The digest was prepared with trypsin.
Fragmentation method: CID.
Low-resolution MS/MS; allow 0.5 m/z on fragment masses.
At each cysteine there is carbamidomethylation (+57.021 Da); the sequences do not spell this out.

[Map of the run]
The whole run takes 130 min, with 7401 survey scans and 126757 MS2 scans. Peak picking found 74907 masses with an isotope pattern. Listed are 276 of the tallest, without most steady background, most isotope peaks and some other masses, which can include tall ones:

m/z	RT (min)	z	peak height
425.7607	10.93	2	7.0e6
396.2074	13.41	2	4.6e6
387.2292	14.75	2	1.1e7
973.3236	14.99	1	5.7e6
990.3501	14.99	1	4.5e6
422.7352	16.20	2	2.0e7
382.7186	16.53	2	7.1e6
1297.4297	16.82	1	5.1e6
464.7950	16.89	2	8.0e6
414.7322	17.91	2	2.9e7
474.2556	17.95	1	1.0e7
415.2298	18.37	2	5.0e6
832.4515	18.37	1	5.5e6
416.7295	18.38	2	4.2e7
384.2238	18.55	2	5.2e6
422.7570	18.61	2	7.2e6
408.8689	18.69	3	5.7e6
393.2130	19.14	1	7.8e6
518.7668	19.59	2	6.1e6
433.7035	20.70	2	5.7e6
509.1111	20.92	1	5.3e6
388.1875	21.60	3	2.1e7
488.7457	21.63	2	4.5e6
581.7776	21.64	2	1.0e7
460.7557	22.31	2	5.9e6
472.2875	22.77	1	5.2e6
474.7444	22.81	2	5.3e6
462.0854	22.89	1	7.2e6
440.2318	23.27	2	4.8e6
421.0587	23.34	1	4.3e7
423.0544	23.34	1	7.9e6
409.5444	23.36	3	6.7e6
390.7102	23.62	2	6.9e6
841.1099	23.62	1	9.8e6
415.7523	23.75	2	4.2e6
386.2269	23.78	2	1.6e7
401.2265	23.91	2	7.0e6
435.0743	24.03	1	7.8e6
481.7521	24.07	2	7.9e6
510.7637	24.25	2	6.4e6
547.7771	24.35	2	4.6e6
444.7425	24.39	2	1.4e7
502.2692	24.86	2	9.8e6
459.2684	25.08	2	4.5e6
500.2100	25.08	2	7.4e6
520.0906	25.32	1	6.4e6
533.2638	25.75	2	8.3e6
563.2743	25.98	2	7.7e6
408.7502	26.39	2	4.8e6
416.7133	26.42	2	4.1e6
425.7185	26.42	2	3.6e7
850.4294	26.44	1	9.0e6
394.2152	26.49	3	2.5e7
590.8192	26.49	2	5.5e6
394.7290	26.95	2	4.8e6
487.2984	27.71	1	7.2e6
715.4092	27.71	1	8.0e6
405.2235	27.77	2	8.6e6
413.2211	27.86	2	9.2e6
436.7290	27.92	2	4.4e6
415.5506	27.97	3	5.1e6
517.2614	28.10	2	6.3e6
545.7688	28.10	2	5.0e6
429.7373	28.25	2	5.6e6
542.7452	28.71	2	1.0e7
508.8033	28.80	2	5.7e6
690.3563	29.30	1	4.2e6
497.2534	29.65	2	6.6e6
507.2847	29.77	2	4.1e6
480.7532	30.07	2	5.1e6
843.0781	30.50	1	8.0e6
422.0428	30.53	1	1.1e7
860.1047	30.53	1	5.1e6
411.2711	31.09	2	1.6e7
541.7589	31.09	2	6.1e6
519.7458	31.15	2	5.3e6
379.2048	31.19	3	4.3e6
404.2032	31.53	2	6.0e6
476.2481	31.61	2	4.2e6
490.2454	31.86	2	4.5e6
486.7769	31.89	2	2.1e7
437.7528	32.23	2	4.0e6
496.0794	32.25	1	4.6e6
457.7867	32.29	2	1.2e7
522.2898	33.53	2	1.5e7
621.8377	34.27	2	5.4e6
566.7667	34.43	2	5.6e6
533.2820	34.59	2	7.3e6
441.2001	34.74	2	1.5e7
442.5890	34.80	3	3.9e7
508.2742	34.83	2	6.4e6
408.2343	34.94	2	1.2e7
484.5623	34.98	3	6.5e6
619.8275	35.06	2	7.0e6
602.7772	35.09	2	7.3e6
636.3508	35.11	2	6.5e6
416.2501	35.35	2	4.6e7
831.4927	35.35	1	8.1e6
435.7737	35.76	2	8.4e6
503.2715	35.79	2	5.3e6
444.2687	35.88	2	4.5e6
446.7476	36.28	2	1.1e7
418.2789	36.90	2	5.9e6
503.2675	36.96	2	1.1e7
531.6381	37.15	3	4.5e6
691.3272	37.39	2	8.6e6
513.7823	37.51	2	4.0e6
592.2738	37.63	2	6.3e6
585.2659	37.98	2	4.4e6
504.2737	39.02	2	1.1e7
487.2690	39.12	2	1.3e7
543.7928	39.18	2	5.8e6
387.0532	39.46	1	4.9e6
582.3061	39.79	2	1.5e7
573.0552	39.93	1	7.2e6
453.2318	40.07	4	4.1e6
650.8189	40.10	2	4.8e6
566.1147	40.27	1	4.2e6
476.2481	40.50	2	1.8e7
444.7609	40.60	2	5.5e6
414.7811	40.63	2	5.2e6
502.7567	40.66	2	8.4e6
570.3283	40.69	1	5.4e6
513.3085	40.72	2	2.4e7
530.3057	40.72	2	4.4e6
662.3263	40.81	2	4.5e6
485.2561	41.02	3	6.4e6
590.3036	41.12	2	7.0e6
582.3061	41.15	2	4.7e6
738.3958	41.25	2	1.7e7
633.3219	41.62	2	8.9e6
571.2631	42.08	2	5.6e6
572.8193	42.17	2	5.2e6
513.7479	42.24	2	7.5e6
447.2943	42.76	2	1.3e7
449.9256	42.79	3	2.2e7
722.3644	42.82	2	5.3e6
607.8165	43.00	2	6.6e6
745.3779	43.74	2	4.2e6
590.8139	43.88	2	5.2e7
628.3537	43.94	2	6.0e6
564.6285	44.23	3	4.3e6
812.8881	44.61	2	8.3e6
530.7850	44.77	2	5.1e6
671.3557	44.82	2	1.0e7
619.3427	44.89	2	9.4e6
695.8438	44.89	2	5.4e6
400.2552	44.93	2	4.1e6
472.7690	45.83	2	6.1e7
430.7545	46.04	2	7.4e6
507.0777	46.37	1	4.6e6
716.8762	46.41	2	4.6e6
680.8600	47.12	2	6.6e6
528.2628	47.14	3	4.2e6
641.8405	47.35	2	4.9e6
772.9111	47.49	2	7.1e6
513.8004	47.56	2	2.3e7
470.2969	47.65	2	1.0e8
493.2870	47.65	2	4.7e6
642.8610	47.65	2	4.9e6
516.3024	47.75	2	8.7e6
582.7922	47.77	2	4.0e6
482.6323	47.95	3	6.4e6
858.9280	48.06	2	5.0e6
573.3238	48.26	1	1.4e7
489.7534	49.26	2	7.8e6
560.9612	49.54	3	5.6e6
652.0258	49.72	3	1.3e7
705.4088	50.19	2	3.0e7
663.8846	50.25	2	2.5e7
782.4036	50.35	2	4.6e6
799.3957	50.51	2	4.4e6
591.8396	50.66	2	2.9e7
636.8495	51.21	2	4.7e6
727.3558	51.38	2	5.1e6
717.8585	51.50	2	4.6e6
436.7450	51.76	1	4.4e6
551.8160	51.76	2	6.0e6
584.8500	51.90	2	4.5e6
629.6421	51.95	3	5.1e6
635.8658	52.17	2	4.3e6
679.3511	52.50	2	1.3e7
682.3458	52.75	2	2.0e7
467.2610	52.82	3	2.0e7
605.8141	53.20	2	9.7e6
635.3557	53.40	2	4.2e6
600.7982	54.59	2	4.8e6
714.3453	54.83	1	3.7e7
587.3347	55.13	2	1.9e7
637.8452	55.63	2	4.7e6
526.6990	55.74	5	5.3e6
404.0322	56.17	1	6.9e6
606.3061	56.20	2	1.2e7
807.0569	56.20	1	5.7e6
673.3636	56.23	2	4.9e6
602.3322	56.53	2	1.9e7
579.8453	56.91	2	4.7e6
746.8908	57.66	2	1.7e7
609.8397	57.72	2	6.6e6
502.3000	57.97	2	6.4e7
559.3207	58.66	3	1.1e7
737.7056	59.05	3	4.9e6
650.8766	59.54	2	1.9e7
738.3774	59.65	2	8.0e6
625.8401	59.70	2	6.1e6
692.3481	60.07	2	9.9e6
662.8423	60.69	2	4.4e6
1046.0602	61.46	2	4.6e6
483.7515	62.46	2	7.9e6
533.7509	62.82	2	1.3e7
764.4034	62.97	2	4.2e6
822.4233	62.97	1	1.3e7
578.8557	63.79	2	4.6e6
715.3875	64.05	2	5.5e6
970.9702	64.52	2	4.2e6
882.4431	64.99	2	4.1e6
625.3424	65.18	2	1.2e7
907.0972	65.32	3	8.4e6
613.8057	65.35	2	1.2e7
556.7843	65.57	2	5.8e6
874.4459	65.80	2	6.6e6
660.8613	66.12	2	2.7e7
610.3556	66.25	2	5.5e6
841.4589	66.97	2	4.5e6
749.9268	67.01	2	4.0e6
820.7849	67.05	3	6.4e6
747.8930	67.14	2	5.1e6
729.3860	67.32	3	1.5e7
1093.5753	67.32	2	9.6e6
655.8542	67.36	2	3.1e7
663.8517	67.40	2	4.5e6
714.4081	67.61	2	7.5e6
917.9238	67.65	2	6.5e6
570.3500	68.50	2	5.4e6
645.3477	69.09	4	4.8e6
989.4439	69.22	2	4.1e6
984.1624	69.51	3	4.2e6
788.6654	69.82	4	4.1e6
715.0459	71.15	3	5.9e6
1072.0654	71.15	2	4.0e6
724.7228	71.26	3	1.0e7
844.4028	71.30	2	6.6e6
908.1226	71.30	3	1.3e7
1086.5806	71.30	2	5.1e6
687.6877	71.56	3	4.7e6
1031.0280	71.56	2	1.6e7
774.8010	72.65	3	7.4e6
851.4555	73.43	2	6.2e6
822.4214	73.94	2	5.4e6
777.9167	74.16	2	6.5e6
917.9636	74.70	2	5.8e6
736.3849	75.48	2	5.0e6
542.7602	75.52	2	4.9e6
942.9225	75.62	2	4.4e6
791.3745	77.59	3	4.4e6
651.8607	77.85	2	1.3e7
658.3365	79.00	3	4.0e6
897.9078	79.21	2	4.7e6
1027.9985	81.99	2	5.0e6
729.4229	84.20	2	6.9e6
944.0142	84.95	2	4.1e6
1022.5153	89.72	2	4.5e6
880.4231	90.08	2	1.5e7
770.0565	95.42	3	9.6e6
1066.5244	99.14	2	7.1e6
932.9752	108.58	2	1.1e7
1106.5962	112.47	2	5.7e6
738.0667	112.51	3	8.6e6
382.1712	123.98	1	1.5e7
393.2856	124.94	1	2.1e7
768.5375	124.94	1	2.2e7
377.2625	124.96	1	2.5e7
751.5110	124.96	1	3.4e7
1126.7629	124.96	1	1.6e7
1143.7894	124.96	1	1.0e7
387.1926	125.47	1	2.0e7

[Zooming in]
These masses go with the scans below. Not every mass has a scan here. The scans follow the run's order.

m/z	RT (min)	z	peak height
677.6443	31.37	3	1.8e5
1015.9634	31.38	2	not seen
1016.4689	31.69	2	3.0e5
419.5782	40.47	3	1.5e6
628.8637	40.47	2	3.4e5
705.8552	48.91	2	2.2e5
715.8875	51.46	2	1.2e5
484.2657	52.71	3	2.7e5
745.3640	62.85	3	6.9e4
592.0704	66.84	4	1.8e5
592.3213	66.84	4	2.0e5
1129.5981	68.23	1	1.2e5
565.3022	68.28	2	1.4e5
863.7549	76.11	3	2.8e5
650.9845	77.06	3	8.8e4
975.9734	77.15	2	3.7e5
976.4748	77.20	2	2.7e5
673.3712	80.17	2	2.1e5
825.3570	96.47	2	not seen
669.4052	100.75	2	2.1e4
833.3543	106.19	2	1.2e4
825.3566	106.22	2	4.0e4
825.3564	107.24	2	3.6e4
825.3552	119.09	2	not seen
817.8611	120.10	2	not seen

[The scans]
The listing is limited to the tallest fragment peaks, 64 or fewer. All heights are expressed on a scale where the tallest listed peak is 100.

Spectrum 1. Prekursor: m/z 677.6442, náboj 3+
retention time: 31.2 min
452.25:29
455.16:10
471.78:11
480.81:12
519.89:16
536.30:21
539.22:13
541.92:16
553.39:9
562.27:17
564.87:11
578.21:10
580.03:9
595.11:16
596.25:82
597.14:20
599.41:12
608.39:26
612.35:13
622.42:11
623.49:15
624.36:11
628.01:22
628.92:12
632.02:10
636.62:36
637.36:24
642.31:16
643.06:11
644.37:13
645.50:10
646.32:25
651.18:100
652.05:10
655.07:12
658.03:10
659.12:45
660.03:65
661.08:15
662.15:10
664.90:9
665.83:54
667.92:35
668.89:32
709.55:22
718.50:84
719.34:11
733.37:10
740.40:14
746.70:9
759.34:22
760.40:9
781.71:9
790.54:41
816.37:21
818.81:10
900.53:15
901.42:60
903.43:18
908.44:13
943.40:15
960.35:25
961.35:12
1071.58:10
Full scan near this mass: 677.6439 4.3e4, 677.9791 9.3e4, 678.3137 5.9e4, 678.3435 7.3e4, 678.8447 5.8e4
Peaks accounted for: 452.25 y4; 539.22 y5; 596.25 y6; 759.34 y7; 816.37 y8; 960.35 y10; 480.81 y10²⁺; 562.27 y11²⁺; 646.32 y13²⁺; 740.40 b6; 908.44 b8; 1071.58 b9; 536.30 b9²⁺; 564.87 b10²⁺; 608.39 b11²⁺; 636.62 b12²⁺; 718.50 b13²⁺; 790.54 b15²⁺; 818.81 b16²⁺; 900.53 b17²⁺; 903.43 y9 or y17²⁺; 597.14 y6 isotope; 760.40 y7 isotope; 961.35 y10 isotope
Candidate: KPQQEEPAYGSGYGSGYGR [99%]

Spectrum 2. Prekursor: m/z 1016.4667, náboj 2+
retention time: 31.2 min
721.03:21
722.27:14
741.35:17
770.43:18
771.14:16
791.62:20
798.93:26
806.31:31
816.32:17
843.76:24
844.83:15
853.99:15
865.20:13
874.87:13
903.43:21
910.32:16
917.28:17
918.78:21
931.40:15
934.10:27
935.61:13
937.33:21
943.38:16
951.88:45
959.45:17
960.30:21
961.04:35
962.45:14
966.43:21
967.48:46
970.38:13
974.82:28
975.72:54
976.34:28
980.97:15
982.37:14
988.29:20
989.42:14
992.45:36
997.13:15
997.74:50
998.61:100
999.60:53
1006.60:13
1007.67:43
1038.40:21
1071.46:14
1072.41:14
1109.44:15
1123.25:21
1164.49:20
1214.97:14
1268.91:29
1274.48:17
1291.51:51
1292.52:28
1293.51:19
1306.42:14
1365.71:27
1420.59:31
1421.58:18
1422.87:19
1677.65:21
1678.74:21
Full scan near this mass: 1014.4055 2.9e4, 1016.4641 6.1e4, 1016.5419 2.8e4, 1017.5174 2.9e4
Peaks accounted for: 816.32 y8; 960.30 y10; 1291.51 y13; 1420.59 y14; 1677.65 y16; 951.88 y18²⁺; 1071.46 b9; 1274.48 y13-NH3; 903.43 y9 or y17²⁺; 1292.52 y13 isotope; 1421.58 y14 isotope; 1678.74 y16 isotope
Candidate: KPQQEEPAYGSGYGSGYGR isolated at M+1 [90%]

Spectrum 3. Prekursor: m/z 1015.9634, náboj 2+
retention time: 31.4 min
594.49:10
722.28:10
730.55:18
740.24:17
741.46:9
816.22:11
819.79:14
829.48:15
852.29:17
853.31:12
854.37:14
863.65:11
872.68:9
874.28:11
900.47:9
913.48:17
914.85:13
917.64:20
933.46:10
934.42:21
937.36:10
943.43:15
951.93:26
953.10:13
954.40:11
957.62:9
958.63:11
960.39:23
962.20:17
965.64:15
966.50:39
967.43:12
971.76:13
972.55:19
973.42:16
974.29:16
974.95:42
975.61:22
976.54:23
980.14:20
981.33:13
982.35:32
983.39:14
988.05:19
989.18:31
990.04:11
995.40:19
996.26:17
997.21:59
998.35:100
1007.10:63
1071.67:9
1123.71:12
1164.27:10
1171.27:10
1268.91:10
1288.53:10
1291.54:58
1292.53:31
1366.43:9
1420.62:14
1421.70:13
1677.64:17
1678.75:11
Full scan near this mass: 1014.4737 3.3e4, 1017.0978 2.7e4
The same neutral mass as scan 1, at another charge and at about the same time. Shared peaks include scan 1's b6, b9, y8 and y10.
Peaks accounted for: 816.22 y8; 960.39 y10; 1123.71 y11; 1291.54 y13; 1420.62 y14; 1677.64 y16; 951.93 y18²⁺; 740.24 b6; 1071.67 b9; 722.28 b6-H2O; 1007.10 prec-H2O²⁺; 1292.53 y13 isotope; 1421.70 y14 isotope; 1678.75 y16 isotope
Candidate: KPQQEEPAYGSGYGSGYGR [90%]

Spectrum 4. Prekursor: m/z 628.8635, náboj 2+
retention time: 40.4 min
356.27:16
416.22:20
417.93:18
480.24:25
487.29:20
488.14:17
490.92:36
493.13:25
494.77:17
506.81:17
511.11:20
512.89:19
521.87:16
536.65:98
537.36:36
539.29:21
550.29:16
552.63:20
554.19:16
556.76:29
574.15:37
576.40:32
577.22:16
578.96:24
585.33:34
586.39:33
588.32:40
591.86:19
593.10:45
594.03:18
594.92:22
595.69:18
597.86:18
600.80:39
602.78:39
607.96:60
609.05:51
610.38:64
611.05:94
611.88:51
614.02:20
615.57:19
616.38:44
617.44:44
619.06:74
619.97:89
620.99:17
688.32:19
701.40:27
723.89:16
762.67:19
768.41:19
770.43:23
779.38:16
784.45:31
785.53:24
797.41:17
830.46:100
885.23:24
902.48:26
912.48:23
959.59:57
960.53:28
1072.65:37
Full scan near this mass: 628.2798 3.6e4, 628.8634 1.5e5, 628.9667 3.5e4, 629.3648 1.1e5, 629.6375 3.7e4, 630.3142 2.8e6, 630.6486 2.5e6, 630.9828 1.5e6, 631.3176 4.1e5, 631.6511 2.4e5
Peaks accounted for: 416.22 y3; 487.29 y4; 701.40 y6; 830.46 y7; 959.59 y8; 1072.65 y9; 770.43 b7; 619.97 prec-H2O²⁺; 960.53 y8 isotope
Candidate: ALLEEDVALKR [99%]

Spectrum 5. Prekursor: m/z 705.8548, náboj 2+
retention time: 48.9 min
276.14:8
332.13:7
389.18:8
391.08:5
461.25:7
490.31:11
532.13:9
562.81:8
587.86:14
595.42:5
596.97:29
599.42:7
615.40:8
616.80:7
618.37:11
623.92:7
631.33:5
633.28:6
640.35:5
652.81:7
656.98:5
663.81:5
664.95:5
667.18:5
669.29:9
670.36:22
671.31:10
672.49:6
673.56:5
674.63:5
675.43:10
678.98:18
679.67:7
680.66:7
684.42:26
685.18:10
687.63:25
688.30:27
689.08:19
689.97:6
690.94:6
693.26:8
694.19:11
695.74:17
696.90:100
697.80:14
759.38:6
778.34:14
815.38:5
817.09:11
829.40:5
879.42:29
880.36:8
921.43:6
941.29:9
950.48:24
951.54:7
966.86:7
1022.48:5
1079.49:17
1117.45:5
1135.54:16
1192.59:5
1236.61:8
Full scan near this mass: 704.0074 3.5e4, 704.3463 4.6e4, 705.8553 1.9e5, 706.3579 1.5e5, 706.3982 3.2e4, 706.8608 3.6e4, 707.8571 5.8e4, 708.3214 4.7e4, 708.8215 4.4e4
Peaks accounted for: 276.14 y2; 389.18 y3; 490.31 y4; 618.37 y5; 778.34 y6; 879.42 y7; 950.48 y8; 1079.49 y9; 1192.59 y10; 596.97 y10²⁺; 670.36 y11²⁺; 332.13 b3; 461.25 b4; 532.13 b5; 633.28 b6; 921.43 b8; 1022.48 b9; 1135.54 b10; 1236.61 b11; 587.86 y10-H2O²⁺; 615.40 b6-H2O; 1117.45 b10-H2O; 696.90 prec-H2O²⁺; 880.36 y7 isotope; 951.54 y8 isotope
Candidate: AFLEATCQTLTR [99%]

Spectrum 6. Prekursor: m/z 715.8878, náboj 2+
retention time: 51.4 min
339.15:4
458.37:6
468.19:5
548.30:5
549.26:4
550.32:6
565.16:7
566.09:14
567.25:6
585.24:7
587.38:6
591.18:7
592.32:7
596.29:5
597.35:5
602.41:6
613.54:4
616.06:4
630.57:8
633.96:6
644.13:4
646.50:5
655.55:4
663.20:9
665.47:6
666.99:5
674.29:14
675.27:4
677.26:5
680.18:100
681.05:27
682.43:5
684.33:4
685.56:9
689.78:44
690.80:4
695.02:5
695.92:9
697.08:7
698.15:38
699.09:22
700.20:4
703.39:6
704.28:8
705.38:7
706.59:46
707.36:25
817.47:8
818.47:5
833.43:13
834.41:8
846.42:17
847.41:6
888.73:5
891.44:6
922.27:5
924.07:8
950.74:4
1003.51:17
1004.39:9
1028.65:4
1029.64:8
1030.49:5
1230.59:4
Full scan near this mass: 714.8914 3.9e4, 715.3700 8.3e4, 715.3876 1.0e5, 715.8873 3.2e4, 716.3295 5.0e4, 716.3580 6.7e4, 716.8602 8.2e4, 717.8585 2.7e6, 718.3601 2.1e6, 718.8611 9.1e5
Peaks accounted for: 591.18 y5; 704.28 y6; 833.43 y7; 1003.51 y9; 566.09 y10²⁺; 630.57 y12²⁺; 706.59 prec-H2O²⁺; 834.41 y7 isotope; 1004.39 y9 isotope
Candidate: GLGAQGIELSETVR isolated at M+1 [60%]

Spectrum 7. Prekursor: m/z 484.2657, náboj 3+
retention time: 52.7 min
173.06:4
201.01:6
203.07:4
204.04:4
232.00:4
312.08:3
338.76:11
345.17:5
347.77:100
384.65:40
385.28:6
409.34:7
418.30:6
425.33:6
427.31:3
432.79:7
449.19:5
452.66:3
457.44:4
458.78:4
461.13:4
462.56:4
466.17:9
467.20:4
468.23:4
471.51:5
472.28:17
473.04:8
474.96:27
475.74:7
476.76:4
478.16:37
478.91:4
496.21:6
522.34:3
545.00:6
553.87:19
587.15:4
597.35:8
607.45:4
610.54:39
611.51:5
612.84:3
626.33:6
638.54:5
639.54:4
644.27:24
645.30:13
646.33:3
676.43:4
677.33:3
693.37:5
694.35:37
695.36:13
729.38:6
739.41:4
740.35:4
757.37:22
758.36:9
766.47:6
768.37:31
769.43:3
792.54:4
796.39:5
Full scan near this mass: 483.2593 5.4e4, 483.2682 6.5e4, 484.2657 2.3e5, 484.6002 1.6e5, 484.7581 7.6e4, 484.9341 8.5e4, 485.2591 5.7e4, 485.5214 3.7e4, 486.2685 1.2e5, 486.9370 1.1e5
Peaks accounted for: 312.08 y2; 496.21 y4; 597.35 y5; 694.35 y6; 347.77 y6²⁺; 432.79 y8²⁺; 553.87 y10²⁺; 610.54 y11²⁺; 232.00 b2; 345.17 b3; 644.27 b6; 757.37 b7; 338.76 y6-H2O²⁺; 645.30 b6 isotope; 695.36 y6 isotope; 758.36 b7 isotope
Candidate: CAIELGIPTAIHR [99%]

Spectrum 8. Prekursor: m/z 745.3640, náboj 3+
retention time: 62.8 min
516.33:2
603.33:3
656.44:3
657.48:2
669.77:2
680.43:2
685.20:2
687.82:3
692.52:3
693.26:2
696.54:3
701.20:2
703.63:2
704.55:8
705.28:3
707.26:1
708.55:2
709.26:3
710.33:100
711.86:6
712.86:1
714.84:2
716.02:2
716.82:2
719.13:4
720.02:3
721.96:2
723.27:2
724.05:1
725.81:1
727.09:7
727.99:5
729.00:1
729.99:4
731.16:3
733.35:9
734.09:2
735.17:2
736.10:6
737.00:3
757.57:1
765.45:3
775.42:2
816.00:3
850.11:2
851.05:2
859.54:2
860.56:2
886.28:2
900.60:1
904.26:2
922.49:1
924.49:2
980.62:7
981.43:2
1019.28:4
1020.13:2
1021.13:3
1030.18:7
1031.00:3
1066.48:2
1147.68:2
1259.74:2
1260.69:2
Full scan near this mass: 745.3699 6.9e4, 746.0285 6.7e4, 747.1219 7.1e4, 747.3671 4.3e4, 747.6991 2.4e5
Peaks accounted for: 516.33 y4; 603.33 y5; 704.55 y6; 656.44 b11²⁺; 729.99 b12²⁺; 765.45 b13²⁺; 816.00 b14²⁺; 859.54 b15²⁺; 980.62 b17²⁺; 1030.18 b18²⁺
Candidate: IHENPELGYEEFATSELVR isolated at M+1 [99%]

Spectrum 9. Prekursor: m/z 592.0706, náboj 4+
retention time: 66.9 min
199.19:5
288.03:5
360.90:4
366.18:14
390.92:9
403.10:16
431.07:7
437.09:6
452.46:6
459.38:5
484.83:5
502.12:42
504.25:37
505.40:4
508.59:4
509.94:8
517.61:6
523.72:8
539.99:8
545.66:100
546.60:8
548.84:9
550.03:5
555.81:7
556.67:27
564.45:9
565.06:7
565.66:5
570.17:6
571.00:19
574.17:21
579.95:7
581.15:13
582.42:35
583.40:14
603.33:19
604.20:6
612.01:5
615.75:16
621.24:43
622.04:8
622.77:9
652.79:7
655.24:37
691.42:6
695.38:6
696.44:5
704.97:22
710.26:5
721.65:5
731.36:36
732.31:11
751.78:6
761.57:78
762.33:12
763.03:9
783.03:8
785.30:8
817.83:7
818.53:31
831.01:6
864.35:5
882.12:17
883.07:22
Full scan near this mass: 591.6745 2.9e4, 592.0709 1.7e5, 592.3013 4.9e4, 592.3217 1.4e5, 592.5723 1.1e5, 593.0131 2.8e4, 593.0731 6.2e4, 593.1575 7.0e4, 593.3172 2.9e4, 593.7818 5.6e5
Peaks accounted for: 288.03 y2; 403.10 y3; 504.25 y4; 603.33 y5; 731.36 y6; 366.18 y6²⁺; 622.77 y12²⁺; 437.09 b4; 704.97 b14²⁺; 761.57 b15²⁺; 545.66 b16³⁺; 882.12 b17²⁺; 655.24 b19³⁺; 505.40 y4 isotope; 604.20 y5 isotope; 732.31 y6 isotope
Candidate: HVAELDFRPGGAASLLQVTDLR [95%]

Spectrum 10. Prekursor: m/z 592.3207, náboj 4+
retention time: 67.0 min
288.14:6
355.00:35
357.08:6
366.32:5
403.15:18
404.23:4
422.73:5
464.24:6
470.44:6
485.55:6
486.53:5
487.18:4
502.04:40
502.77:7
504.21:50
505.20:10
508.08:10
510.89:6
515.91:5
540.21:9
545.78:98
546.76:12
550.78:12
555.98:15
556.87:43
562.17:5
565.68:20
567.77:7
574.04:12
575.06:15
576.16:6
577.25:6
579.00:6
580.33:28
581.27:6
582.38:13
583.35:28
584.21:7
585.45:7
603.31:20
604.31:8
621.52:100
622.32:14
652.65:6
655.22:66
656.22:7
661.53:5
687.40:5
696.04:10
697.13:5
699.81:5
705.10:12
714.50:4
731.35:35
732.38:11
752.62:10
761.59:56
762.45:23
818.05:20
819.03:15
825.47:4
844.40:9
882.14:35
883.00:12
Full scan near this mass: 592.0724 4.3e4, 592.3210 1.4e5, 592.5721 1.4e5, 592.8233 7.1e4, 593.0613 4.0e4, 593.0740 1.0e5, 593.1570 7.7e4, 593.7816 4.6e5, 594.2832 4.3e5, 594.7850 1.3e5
Peaks accounted for: 288.14 y2; 403.15 y3; 504.21 y4; 603.31 y5; 731.35 y6; 844.40 y7; 661.53 b13²⁺; 705.10 b14²⁺; 761.59 b15²⁺; 508.08 b15³⁺; 818.05 b16²⁺; 545.78 b16³⁺; 882.14 b17²⁺; 621.52 b18³⁺; 655.22 b19³⁺; 487.18 y4-NH3; 696.04 b14-H2O²⁺; 404.23 y3 isotope; 505.20 y4 isotope; 604.31 y5 isotope; 732.38 y6 isotope
Candidate: HVAELDFRPGGAASLLQVTDLR isolated at M+1 [99%]

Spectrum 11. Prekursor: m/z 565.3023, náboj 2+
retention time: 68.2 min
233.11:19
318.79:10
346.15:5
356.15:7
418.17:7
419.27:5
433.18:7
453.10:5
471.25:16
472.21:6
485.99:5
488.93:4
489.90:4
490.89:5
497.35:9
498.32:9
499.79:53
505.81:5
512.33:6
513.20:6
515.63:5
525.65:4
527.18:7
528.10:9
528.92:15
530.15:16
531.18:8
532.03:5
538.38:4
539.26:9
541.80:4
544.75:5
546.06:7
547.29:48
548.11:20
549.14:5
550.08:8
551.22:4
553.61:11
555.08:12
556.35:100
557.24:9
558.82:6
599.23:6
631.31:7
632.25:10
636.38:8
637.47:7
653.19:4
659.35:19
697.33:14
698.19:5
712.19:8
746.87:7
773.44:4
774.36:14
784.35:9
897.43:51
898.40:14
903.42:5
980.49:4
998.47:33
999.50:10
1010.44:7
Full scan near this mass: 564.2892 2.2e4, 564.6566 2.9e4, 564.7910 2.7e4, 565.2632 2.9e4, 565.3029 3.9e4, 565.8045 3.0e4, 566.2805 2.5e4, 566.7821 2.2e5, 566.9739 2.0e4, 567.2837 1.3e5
Peaks accounted for: 233.11 y2; 346.15 y3; 433.18 y4; 659.35 y6; 774.36 y7; 903.42 y8; 356.15 b3; 471.25 b4; 697.33 b6; 784.35 b7; 897.43 b8; 998.47 b9; 980.49 b9-H2O; 556.35 prec-H2O²⁺; 472.21 b4 isotope; 698.19 b6 isotope; 898.40 b8 isotope; 999.50 b9 isotope
Candidate: IIEDPESLTL [99%]

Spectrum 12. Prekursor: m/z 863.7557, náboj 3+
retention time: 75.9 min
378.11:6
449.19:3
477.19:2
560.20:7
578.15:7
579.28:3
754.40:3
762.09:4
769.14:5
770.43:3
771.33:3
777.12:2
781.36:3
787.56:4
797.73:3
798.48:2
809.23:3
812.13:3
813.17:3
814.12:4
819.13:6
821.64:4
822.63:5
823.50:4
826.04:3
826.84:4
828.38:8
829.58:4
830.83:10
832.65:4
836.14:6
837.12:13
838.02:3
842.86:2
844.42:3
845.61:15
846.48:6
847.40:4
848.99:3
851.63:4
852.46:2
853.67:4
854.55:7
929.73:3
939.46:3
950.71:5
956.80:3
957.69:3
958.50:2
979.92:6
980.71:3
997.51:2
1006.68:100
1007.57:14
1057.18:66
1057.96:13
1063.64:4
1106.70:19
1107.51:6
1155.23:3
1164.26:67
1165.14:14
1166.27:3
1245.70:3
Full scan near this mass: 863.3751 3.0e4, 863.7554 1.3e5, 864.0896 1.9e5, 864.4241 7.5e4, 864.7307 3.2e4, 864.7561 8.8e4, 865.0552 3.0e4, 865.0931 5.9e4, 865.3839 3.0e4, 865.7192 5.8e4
Peaks accounted for: 1006.68 y19²⁺; 1057.18 y20²⁺; 1106.70 y21²⁺; 1164.26 y22²⁺; 1245.70 y23²⁺; 378.11 b3; 477.19 b4; 578.15 b5; 560.20 b5-H2O; 830.83 b15²⁺ or y23³⁺; 579.28 b5 isotope
Candidate: VYDVTPFMDEHPGGDEVLLAVTGK [90%]

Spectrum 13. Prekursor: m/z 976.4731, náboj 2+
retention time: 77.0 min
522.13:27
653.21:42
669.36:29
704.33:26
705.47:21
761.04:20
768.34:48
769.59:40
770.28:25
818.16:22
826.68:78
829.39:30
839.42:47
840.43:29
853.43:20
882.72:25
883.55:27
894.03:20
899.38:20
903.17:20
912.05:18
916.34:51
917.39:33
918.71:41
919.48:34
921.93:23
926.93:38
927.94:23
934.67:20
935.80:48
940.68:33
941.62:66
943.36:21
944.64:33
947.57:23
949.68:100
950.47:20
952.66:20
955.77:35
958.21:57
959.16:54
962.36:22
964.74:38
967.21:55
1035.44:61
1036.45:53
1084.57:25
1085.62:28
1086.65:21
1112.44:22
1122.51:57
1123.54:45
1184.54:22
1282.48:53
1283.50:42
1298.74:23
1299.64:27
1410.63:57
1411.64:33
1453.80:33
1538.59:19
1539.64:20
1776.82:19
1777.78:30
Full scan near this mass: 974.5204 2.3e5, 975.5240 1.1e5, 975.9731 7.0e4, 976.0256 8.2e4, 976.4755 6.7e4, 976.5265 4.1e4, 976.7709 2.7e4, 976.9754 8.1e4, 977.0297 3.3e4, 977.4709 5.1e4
Peaks accounted for: 522.13 y4; 653.21 y5; 768.34 y6; 839.42 y7; 1035.44 y9; 1122.51 y10; 1282.48 y11; 1410.63 y12; 1538.59 y13; 770.28 y13²⁺; 826.68 y14²⁺; 918.71 y16²⁺; 669.36 b6; 829.39 b7; 916.34 b8; 1112.44 b10; 1776.82 b16; 761.04 y13-H2O²⁺; 899.38 b8-NH3; 967.21 prec-H2O²⁺; 840.43 y7 isotope; 917.39 b8 isotope; 1123.54 y10 isotope; 1283.50 y11 isotope; 1411.64 y12 isotope; 1539.64 y13 isotope
Candidate: DALLQQCSPVADMSFLR isolated at M+1 [99%]

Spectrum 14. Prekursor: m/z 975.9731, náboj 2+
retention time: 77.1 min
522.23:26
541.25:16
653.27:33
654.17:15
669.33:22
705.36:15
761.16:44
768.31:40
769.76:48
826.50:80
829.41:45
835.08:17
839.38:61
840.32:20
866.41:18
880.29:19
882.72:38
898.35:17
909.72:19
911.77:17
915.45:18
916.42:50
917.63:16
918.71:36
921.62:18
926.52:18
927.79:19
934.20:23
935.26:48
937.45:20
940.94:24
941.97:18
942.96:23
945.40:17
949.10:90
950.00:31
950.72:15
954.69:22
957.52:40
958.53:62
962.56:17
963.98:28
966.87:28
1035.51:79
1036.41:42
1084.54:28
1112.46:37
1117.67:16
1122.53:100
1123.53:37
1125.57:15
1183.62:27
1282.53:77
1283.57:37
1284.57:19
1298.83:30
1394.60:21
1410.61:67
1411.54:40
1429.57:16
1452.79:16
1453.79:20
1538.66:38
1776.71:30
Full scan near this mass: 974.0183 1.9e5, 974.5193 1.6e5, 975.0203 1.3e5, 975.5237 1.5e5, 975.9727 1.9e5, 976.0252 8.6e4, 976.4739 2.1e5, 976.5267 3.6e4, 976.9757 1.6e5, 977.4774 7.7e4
Peaks accounted for: 522.23 y4; 653.27 y5; 768.31 y6; 839.38 y7; 1035.51 y9; 1122.53 y10; 1282.53 y11; 1410.61 y12; 1538.66 y13; 769.76 y13²⁺; 826.50 y14²⁺; 918.71 y16²⁺; 541.25 b5; 669.33 b6; 829.41 b7; 916.42 b8; 1112.46 b10; 1183.62 b11; 1429.57 b13; 1776.71 b16; 898.35 b8-H2O; 1084.54 a10; 966.87 prec-H2O²⁺; 654.17 y5 isotope; 840.32 y7 isotope; 1036.41 y9 isotope; 1123.53 y10 isotope; 1283.57 y11 isotope; 1411.54 y12 isotope
Candidate: DALLQQCSPVADMSFLR [99%]

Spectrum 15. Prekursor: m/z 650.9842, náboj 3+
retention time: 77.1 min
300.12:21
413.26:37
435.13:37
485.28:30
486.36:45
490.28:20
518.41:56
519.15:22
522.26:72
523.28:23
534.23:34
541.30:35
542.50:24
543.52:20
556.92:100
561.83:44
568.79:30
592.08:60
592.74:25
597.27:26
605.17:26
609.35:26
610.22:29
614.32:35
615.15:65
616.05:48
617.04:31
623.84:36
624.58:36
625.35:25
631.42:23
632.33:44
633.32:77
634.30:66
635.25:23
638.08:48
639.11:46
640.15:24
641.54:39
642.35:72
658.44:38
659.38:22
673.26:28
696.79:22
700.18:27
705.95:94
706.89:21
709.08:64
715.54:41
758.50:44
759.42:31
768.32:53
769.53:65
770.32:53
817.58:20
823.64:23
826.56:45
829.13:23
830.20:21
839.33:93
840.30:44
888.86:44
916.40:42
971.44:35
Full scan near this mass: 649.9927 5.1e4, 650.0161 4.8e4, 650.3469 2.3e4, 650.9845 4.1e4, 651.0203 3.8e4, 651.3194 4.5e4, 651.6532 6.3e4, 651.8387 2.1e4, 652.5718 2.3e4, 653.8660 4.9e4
Same neutral mass as scan 14, in a different charge state and at about the same time. Recurring here: scan 14's b5, b8, y4, y6, y7 and y14²⁺.
Peaks accounted for: 435.13 y3; 522.26 y4; 768.32 y6; 839.33 y7; 518.41 y9²⁺; 561.83 y10²⁺; 705.95 y12²⁺; 826.56 y14²⁺; 300.12 b3; 413.26 b4; 541.30 b5; 916.40 b8; 556.92 b10²⁺; 592.74 b11²⁺; 715.54 b13²⁺; 888.86 b16²⁺; 696.79 y12-H2O²⁺; 817.58 y14-H2O²⁺; 840.30 y7 isotope
Candidate: DALLQQCSPVADMSFLR [99%]

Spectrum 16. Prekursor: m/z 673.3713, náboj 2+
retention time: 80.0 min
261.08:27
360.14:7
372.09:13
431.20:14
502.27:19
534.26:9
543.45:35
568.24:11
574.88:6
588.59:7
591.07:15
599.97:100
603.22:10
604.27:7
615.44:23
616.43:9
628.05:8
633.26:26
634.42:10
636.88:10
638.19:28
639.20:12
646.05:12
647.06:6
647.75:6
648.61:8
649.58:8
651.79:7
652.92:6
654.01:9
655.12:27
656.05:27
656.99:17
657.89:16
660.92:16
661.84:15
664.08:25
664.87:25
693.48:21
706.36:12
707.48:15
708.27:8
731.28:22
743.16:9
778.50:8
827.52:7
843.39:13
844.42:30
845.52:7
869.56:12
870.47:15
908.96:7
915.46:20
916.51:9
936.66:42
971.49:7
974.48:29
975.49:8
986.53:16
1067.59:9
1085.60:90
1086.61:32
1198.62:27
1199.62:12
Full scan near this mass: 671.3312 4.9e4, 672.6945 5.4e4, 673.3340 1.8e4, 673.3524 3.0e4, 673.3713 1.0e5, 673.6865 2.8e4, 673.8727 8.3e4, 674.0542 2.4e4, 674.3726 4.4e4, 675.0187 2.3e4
Peaks accounted for: 261.08 y2; 360.14 y3; 431.20 y4; 502.27 y5; 615.44 y6; 778.50 y7; 974.48 y9; 372.09 b5; 568.24 b7; 731.28 b8; 844.42 b9; 915.46 b10; 986.53 b11; 1085.60 b12; 1198.62 b13; 1067.59 b12-H2O; 616.43 y6 isotope; 845.52 b9 isotope; 916.51 b10 isotope; 975.49 y9 isotope; 1086.61 b12 isotope; 1199.62 b13 isotope
Candidate: VGSGAPVYLAAVLE [99%]

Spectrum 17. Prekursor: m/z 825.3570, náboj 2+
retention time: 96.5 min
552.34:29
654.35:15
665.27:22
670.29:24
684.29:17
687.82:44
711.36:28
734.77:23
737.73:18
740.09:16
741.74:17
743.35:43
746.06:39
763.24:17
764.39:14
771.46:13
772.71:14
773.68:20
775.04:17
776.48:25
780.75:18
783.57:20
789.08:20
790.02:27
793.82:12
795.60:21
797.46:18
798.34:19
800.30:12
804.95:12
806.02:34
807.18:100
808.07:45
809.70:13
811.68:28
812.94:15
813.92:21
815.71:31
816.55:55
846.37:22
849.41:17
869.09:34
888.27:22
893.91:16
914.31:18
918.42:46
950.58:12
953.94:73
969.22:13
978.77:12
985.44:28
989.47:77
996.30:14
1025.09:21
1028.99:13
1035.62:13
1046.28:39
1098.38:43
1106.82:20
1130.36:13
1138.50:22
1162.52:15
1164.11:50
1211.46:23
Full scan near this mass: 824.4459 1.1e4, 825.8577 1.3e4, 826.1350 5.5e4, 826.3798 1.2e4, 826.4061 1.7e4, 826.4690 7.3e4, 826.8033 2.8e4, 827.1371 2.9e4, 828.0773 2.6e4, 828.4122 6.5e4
Peaks accounted for: 552.34 y5; 665.27 y6; 849.41 y8; 654.35 b5; 914.31 b7; 985.44 b8; 1098.38 b9; 1211.46 b10; 816.55 prec-H2O²⁺
Candidate: DYEDMM(+15.99)LALLGAEY [85%]

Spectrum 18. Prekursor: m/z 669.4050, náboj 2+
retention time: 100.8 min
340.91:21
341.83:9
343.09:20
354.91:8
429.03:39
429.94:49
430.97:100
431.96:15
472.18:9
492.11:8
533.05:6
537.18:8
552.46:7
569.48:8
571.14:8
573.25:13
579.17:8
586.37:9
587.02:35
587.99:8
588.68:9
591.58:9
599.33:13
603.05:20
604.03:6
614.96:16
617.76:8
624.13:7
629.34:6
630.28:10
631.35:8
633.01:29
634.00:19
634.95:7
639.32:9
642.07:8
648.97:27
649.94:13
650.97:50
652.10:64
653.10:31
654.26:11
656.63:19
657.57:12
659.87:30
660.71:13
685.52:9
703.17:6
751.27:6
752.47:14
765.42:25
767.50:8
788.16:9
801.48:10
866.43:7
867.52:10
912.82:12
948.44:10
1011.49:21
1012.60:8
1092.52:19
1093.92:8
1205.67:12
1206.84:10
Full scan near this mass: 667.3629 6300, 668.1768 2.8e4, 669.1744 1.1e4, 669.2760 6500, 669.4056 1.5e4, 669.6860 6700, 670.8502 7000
Peaks accounted for: 472.18 y4; 573.25 y5; 801.48 y7; 1011.49 y9; 537.18 b5; 652.10 b6; 765.42 b7; 866.43 b8; 1092.52 b10; 1205.67 b11; 653.10 b6 isotope; 1012.60 y9 isotope; 1206.84 b11 isotope
Candidate: LNVPIDLTLLLN [99%]

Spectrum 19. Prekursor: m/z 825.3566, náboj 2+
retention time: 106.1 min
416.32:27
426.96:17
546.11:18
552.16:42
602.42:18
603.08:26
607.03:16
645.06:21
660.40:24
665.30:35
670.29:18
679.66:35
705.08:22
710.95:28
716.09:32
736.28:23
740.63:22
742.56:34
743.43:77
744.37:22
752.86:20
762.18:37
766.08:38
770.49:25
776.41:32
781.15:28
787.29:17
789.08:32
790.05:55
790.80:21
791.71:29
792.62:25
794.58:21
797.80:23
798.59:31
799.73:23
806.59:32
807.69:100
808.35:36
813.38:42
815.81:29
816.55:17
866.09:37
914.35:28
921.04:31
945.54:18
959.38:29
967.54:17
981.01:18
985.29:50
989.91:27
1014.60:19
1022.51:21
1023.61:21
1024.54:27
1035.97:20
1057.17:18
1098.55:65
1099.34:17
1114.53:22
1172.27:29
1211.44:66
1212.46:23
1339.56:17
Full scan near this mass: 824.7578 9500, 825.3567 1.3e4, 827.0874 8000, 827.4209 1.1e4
The same precursor as scan 17, but 10 min later. Shared peaks include scan 17's b7, b8, b10, y5 and y6.
Peaks accounted for: 552.16 y5; 665.30 y6; 736.28 y7; 914.35 b7; 985.29 b8; 1211.44 b10; 1339.56 b12; 816.55 prec-H2O²⁺; 1212.46 b10 isotope
Candidate: DYEDMM(+15.99)LALLGAEY [60%]; DYEDM(+15.99)MLALLGAEY [30%]

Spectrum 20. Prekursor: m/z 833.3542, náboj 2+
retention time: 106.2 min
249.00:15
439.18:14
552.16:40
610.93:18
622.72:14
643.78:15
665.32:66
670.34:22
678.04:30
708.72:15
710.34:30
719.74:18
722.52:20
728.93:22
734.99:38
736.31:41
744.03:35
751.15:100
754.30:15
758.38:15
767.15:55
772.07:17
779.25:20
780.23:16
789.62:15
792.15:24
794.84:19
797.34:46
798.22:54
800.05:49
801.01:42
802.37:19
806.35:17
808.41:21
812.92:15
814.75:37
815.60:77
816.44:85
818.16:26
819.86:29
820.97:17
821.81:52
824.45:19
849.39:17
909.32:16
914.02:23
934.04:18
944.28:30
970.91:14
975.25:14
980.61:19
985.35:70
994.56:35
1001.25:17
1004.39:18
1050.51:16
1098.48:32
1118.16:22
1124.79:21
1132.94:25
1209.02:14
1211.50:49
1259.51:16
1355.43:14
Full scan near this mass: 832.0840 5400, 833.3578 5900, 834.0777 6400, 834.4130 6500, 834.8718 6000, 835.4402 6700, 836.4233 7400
Relative to scan 17, this peptide measures about 15.99 Da heavier. Shared peaks include scan 17's y5, y6 and y8. Moved by the same mass: that scan's b5 to 670.34, b8 to 1001.25.
Peaks accounted for: 439.18 y4; 552.16 y5; 665.32 y6; 736.31 y7; 849.39 y8; 670.34 b5; 1001.25 b8; 1355.43 b12; 824.45 prec-H2O²⁺
Candidate: DYEDM(+15.99)M(+15.99)LALLGAEY [90%]

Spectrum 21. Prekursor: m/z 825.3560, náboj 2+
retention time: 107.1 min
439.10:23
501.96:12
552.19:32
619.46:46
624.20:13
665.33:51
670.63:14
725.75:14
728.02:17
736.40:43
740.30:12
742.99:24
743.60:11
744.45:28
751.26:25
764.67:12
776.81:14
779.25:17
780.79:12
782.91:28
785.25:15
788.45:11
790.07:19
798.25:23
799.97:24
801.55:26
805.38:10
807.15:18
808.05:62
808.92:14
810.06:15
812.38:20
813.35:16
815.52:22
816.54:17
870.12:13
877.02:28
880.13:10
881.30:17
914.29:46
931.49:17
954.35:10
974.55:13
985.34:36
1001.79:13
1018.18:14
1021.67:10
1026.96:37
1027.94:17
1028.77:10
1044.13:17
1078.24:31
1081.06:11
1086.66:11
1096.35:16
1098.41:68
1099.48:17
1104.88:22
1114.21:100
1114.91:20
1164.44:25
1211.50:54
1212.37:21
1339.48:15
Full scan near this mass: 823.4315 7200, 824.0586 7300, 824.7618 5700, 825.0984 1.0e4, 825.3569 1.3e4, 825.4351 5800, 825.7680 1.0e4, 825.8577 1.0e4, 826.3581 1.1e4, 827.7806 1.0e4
Peaks accounted for: 439.10 y4; 552.19 y5; 665.33 y6; 736.40 y7; 914.29 b7; 985.34 b8; 1098.41 b9; 1211.50 b10; 1339.48 b12; 1099.48 b9 isotope; 1212.37 b10 isotope
Candidate: DYEDMM(+15.99)LALLGAEY [50%]; DYEDM(+15.99)MLALLGAEY [40%]

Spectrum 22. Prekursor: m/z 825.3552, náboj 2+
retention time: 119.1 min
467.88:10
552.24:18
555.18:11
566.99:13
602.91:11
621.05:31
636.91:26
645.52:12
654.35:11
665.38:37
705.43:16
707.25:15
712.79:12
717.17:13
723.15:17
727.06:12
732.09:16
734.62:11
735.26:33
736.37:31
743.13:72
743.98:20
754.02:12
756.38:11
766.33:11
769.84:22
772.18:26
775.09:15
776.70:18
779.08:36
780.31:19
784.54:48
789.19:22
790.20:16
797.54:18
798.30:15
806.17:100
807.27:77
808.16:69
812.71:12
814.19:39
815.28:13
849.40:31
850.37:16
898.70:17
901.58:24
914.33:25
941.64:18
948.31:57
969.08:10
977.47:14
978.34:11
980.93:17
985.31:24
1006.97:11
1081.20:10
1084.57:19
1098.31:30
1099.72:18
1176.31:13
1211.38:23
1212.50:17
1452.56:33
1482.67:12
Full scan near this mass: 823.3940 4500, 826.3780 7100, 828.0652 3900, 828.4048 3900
Same precursor as scan 17, but 23 min later. The peaks in common include scan 17's b7, b8, b9, b10, y5, y6 and y8.
Peaks accounted for: 552.24 y5; 665.38 y6; 736.37 y7; 849.40 y8; 914.33 b7; 985.31 b8; 1098.31 b9; 1211.38 b10; 850.37 y8 isotope; 1212.50 b10 isotope
Candidate: DYEDMM(+15.99)LALLGAEY [80%]; DYEDM(+15.99)MLALLGAEY [10%]

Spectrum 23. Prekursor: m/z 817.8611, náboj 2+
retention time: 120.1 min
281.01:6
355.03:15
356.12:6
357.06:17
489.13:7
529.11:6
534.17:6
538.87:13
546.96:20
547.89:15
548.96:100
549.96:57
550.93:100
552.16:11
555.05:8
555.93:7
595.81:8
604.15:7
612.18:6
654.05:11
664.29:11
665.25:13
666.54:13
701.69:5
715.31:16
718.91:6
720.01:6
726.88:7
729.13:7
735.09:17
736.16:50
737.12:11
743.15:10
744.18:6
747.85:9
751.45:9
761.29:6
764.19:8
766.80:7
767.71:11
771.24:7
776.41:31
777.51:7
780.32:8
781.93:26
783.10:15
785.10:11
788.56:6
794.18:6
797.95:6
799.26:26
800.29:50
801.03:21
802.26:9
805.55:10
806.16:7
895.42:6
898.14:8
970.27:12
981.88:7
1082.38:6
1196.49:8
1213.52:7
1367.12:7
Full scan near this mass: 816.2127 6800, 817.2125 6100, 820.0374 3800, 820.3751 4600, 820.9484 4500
Peaks accounted for: 552.16 y5; 665.25 y6; 736.16 y7; 654.05 b5; 785.10 b6; 898.14 b7; 1082.38 b9; 534.17 y5-H2O; 737.12 y7 isotope
Candidate: DYEDMMLALLGAEY isolated at M+1 [50%]

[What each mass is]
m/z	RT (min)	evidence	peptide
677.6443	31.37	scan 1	KPQQEEPAYGSGYGSGYGR
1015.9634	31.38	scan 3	KPQQEEPAYGSGYGSGYGR
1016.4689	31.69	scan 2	KPQQEEPAYGSGYGSGYGR isolated at M+1
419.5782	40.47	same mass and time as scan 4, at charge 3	ALLEEDVALKR
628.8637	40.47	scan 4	ALLEEDVALKR
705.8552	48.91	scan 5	AFLEATCQTLTR
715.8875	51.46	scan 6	GLGAQGIELSETVR isolated at M+1 (uncertain)
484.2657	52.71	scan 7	CAIELGIPTAIHR
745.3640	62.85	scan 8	IHENPELGYEEFATSELVR isolated at M+1
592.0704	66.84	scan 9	HVAELDFRPGGAASLLQVTDLR
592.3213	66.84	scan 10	HVAELDFRPGGAASLLQVTDLR isolated at M+1
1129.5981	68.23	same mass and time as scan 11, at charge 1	IIEDPESLTL
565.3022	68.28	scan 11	IIEDPESLTL
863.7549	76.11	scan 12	VYDVTPFMDEHPGGDEVLLAVTGK
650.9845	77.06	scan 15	DALLQQCSPVADMSFLR
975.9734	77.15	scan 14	DALLQQCSPVADMSFLR
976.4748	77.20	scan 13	DALLQQCSPVADMSFLR isolated at M+1
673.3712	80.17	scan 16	VGSGAPVYLAAVLE
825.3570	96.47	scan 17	DYEDMM(+15.99)LALLGAEY
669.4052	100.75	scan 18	LNVPIDLTLLLN
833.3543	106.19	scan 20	DYEDM(+15.99)M(+15.99)LALLGAEY
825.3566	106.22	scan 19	DYEDMM(+15.99)LALLGAEY (site uncertain)
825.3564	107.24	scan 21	DYEDMM(+15.99)LALLGAEY (site uncertain)
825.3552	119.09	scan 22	DYEDMM(+15.99)LALLGAEY (site uncertain)
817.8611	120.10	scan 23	DYEDMMLALLGAEY isolated at M+1 (only a guess)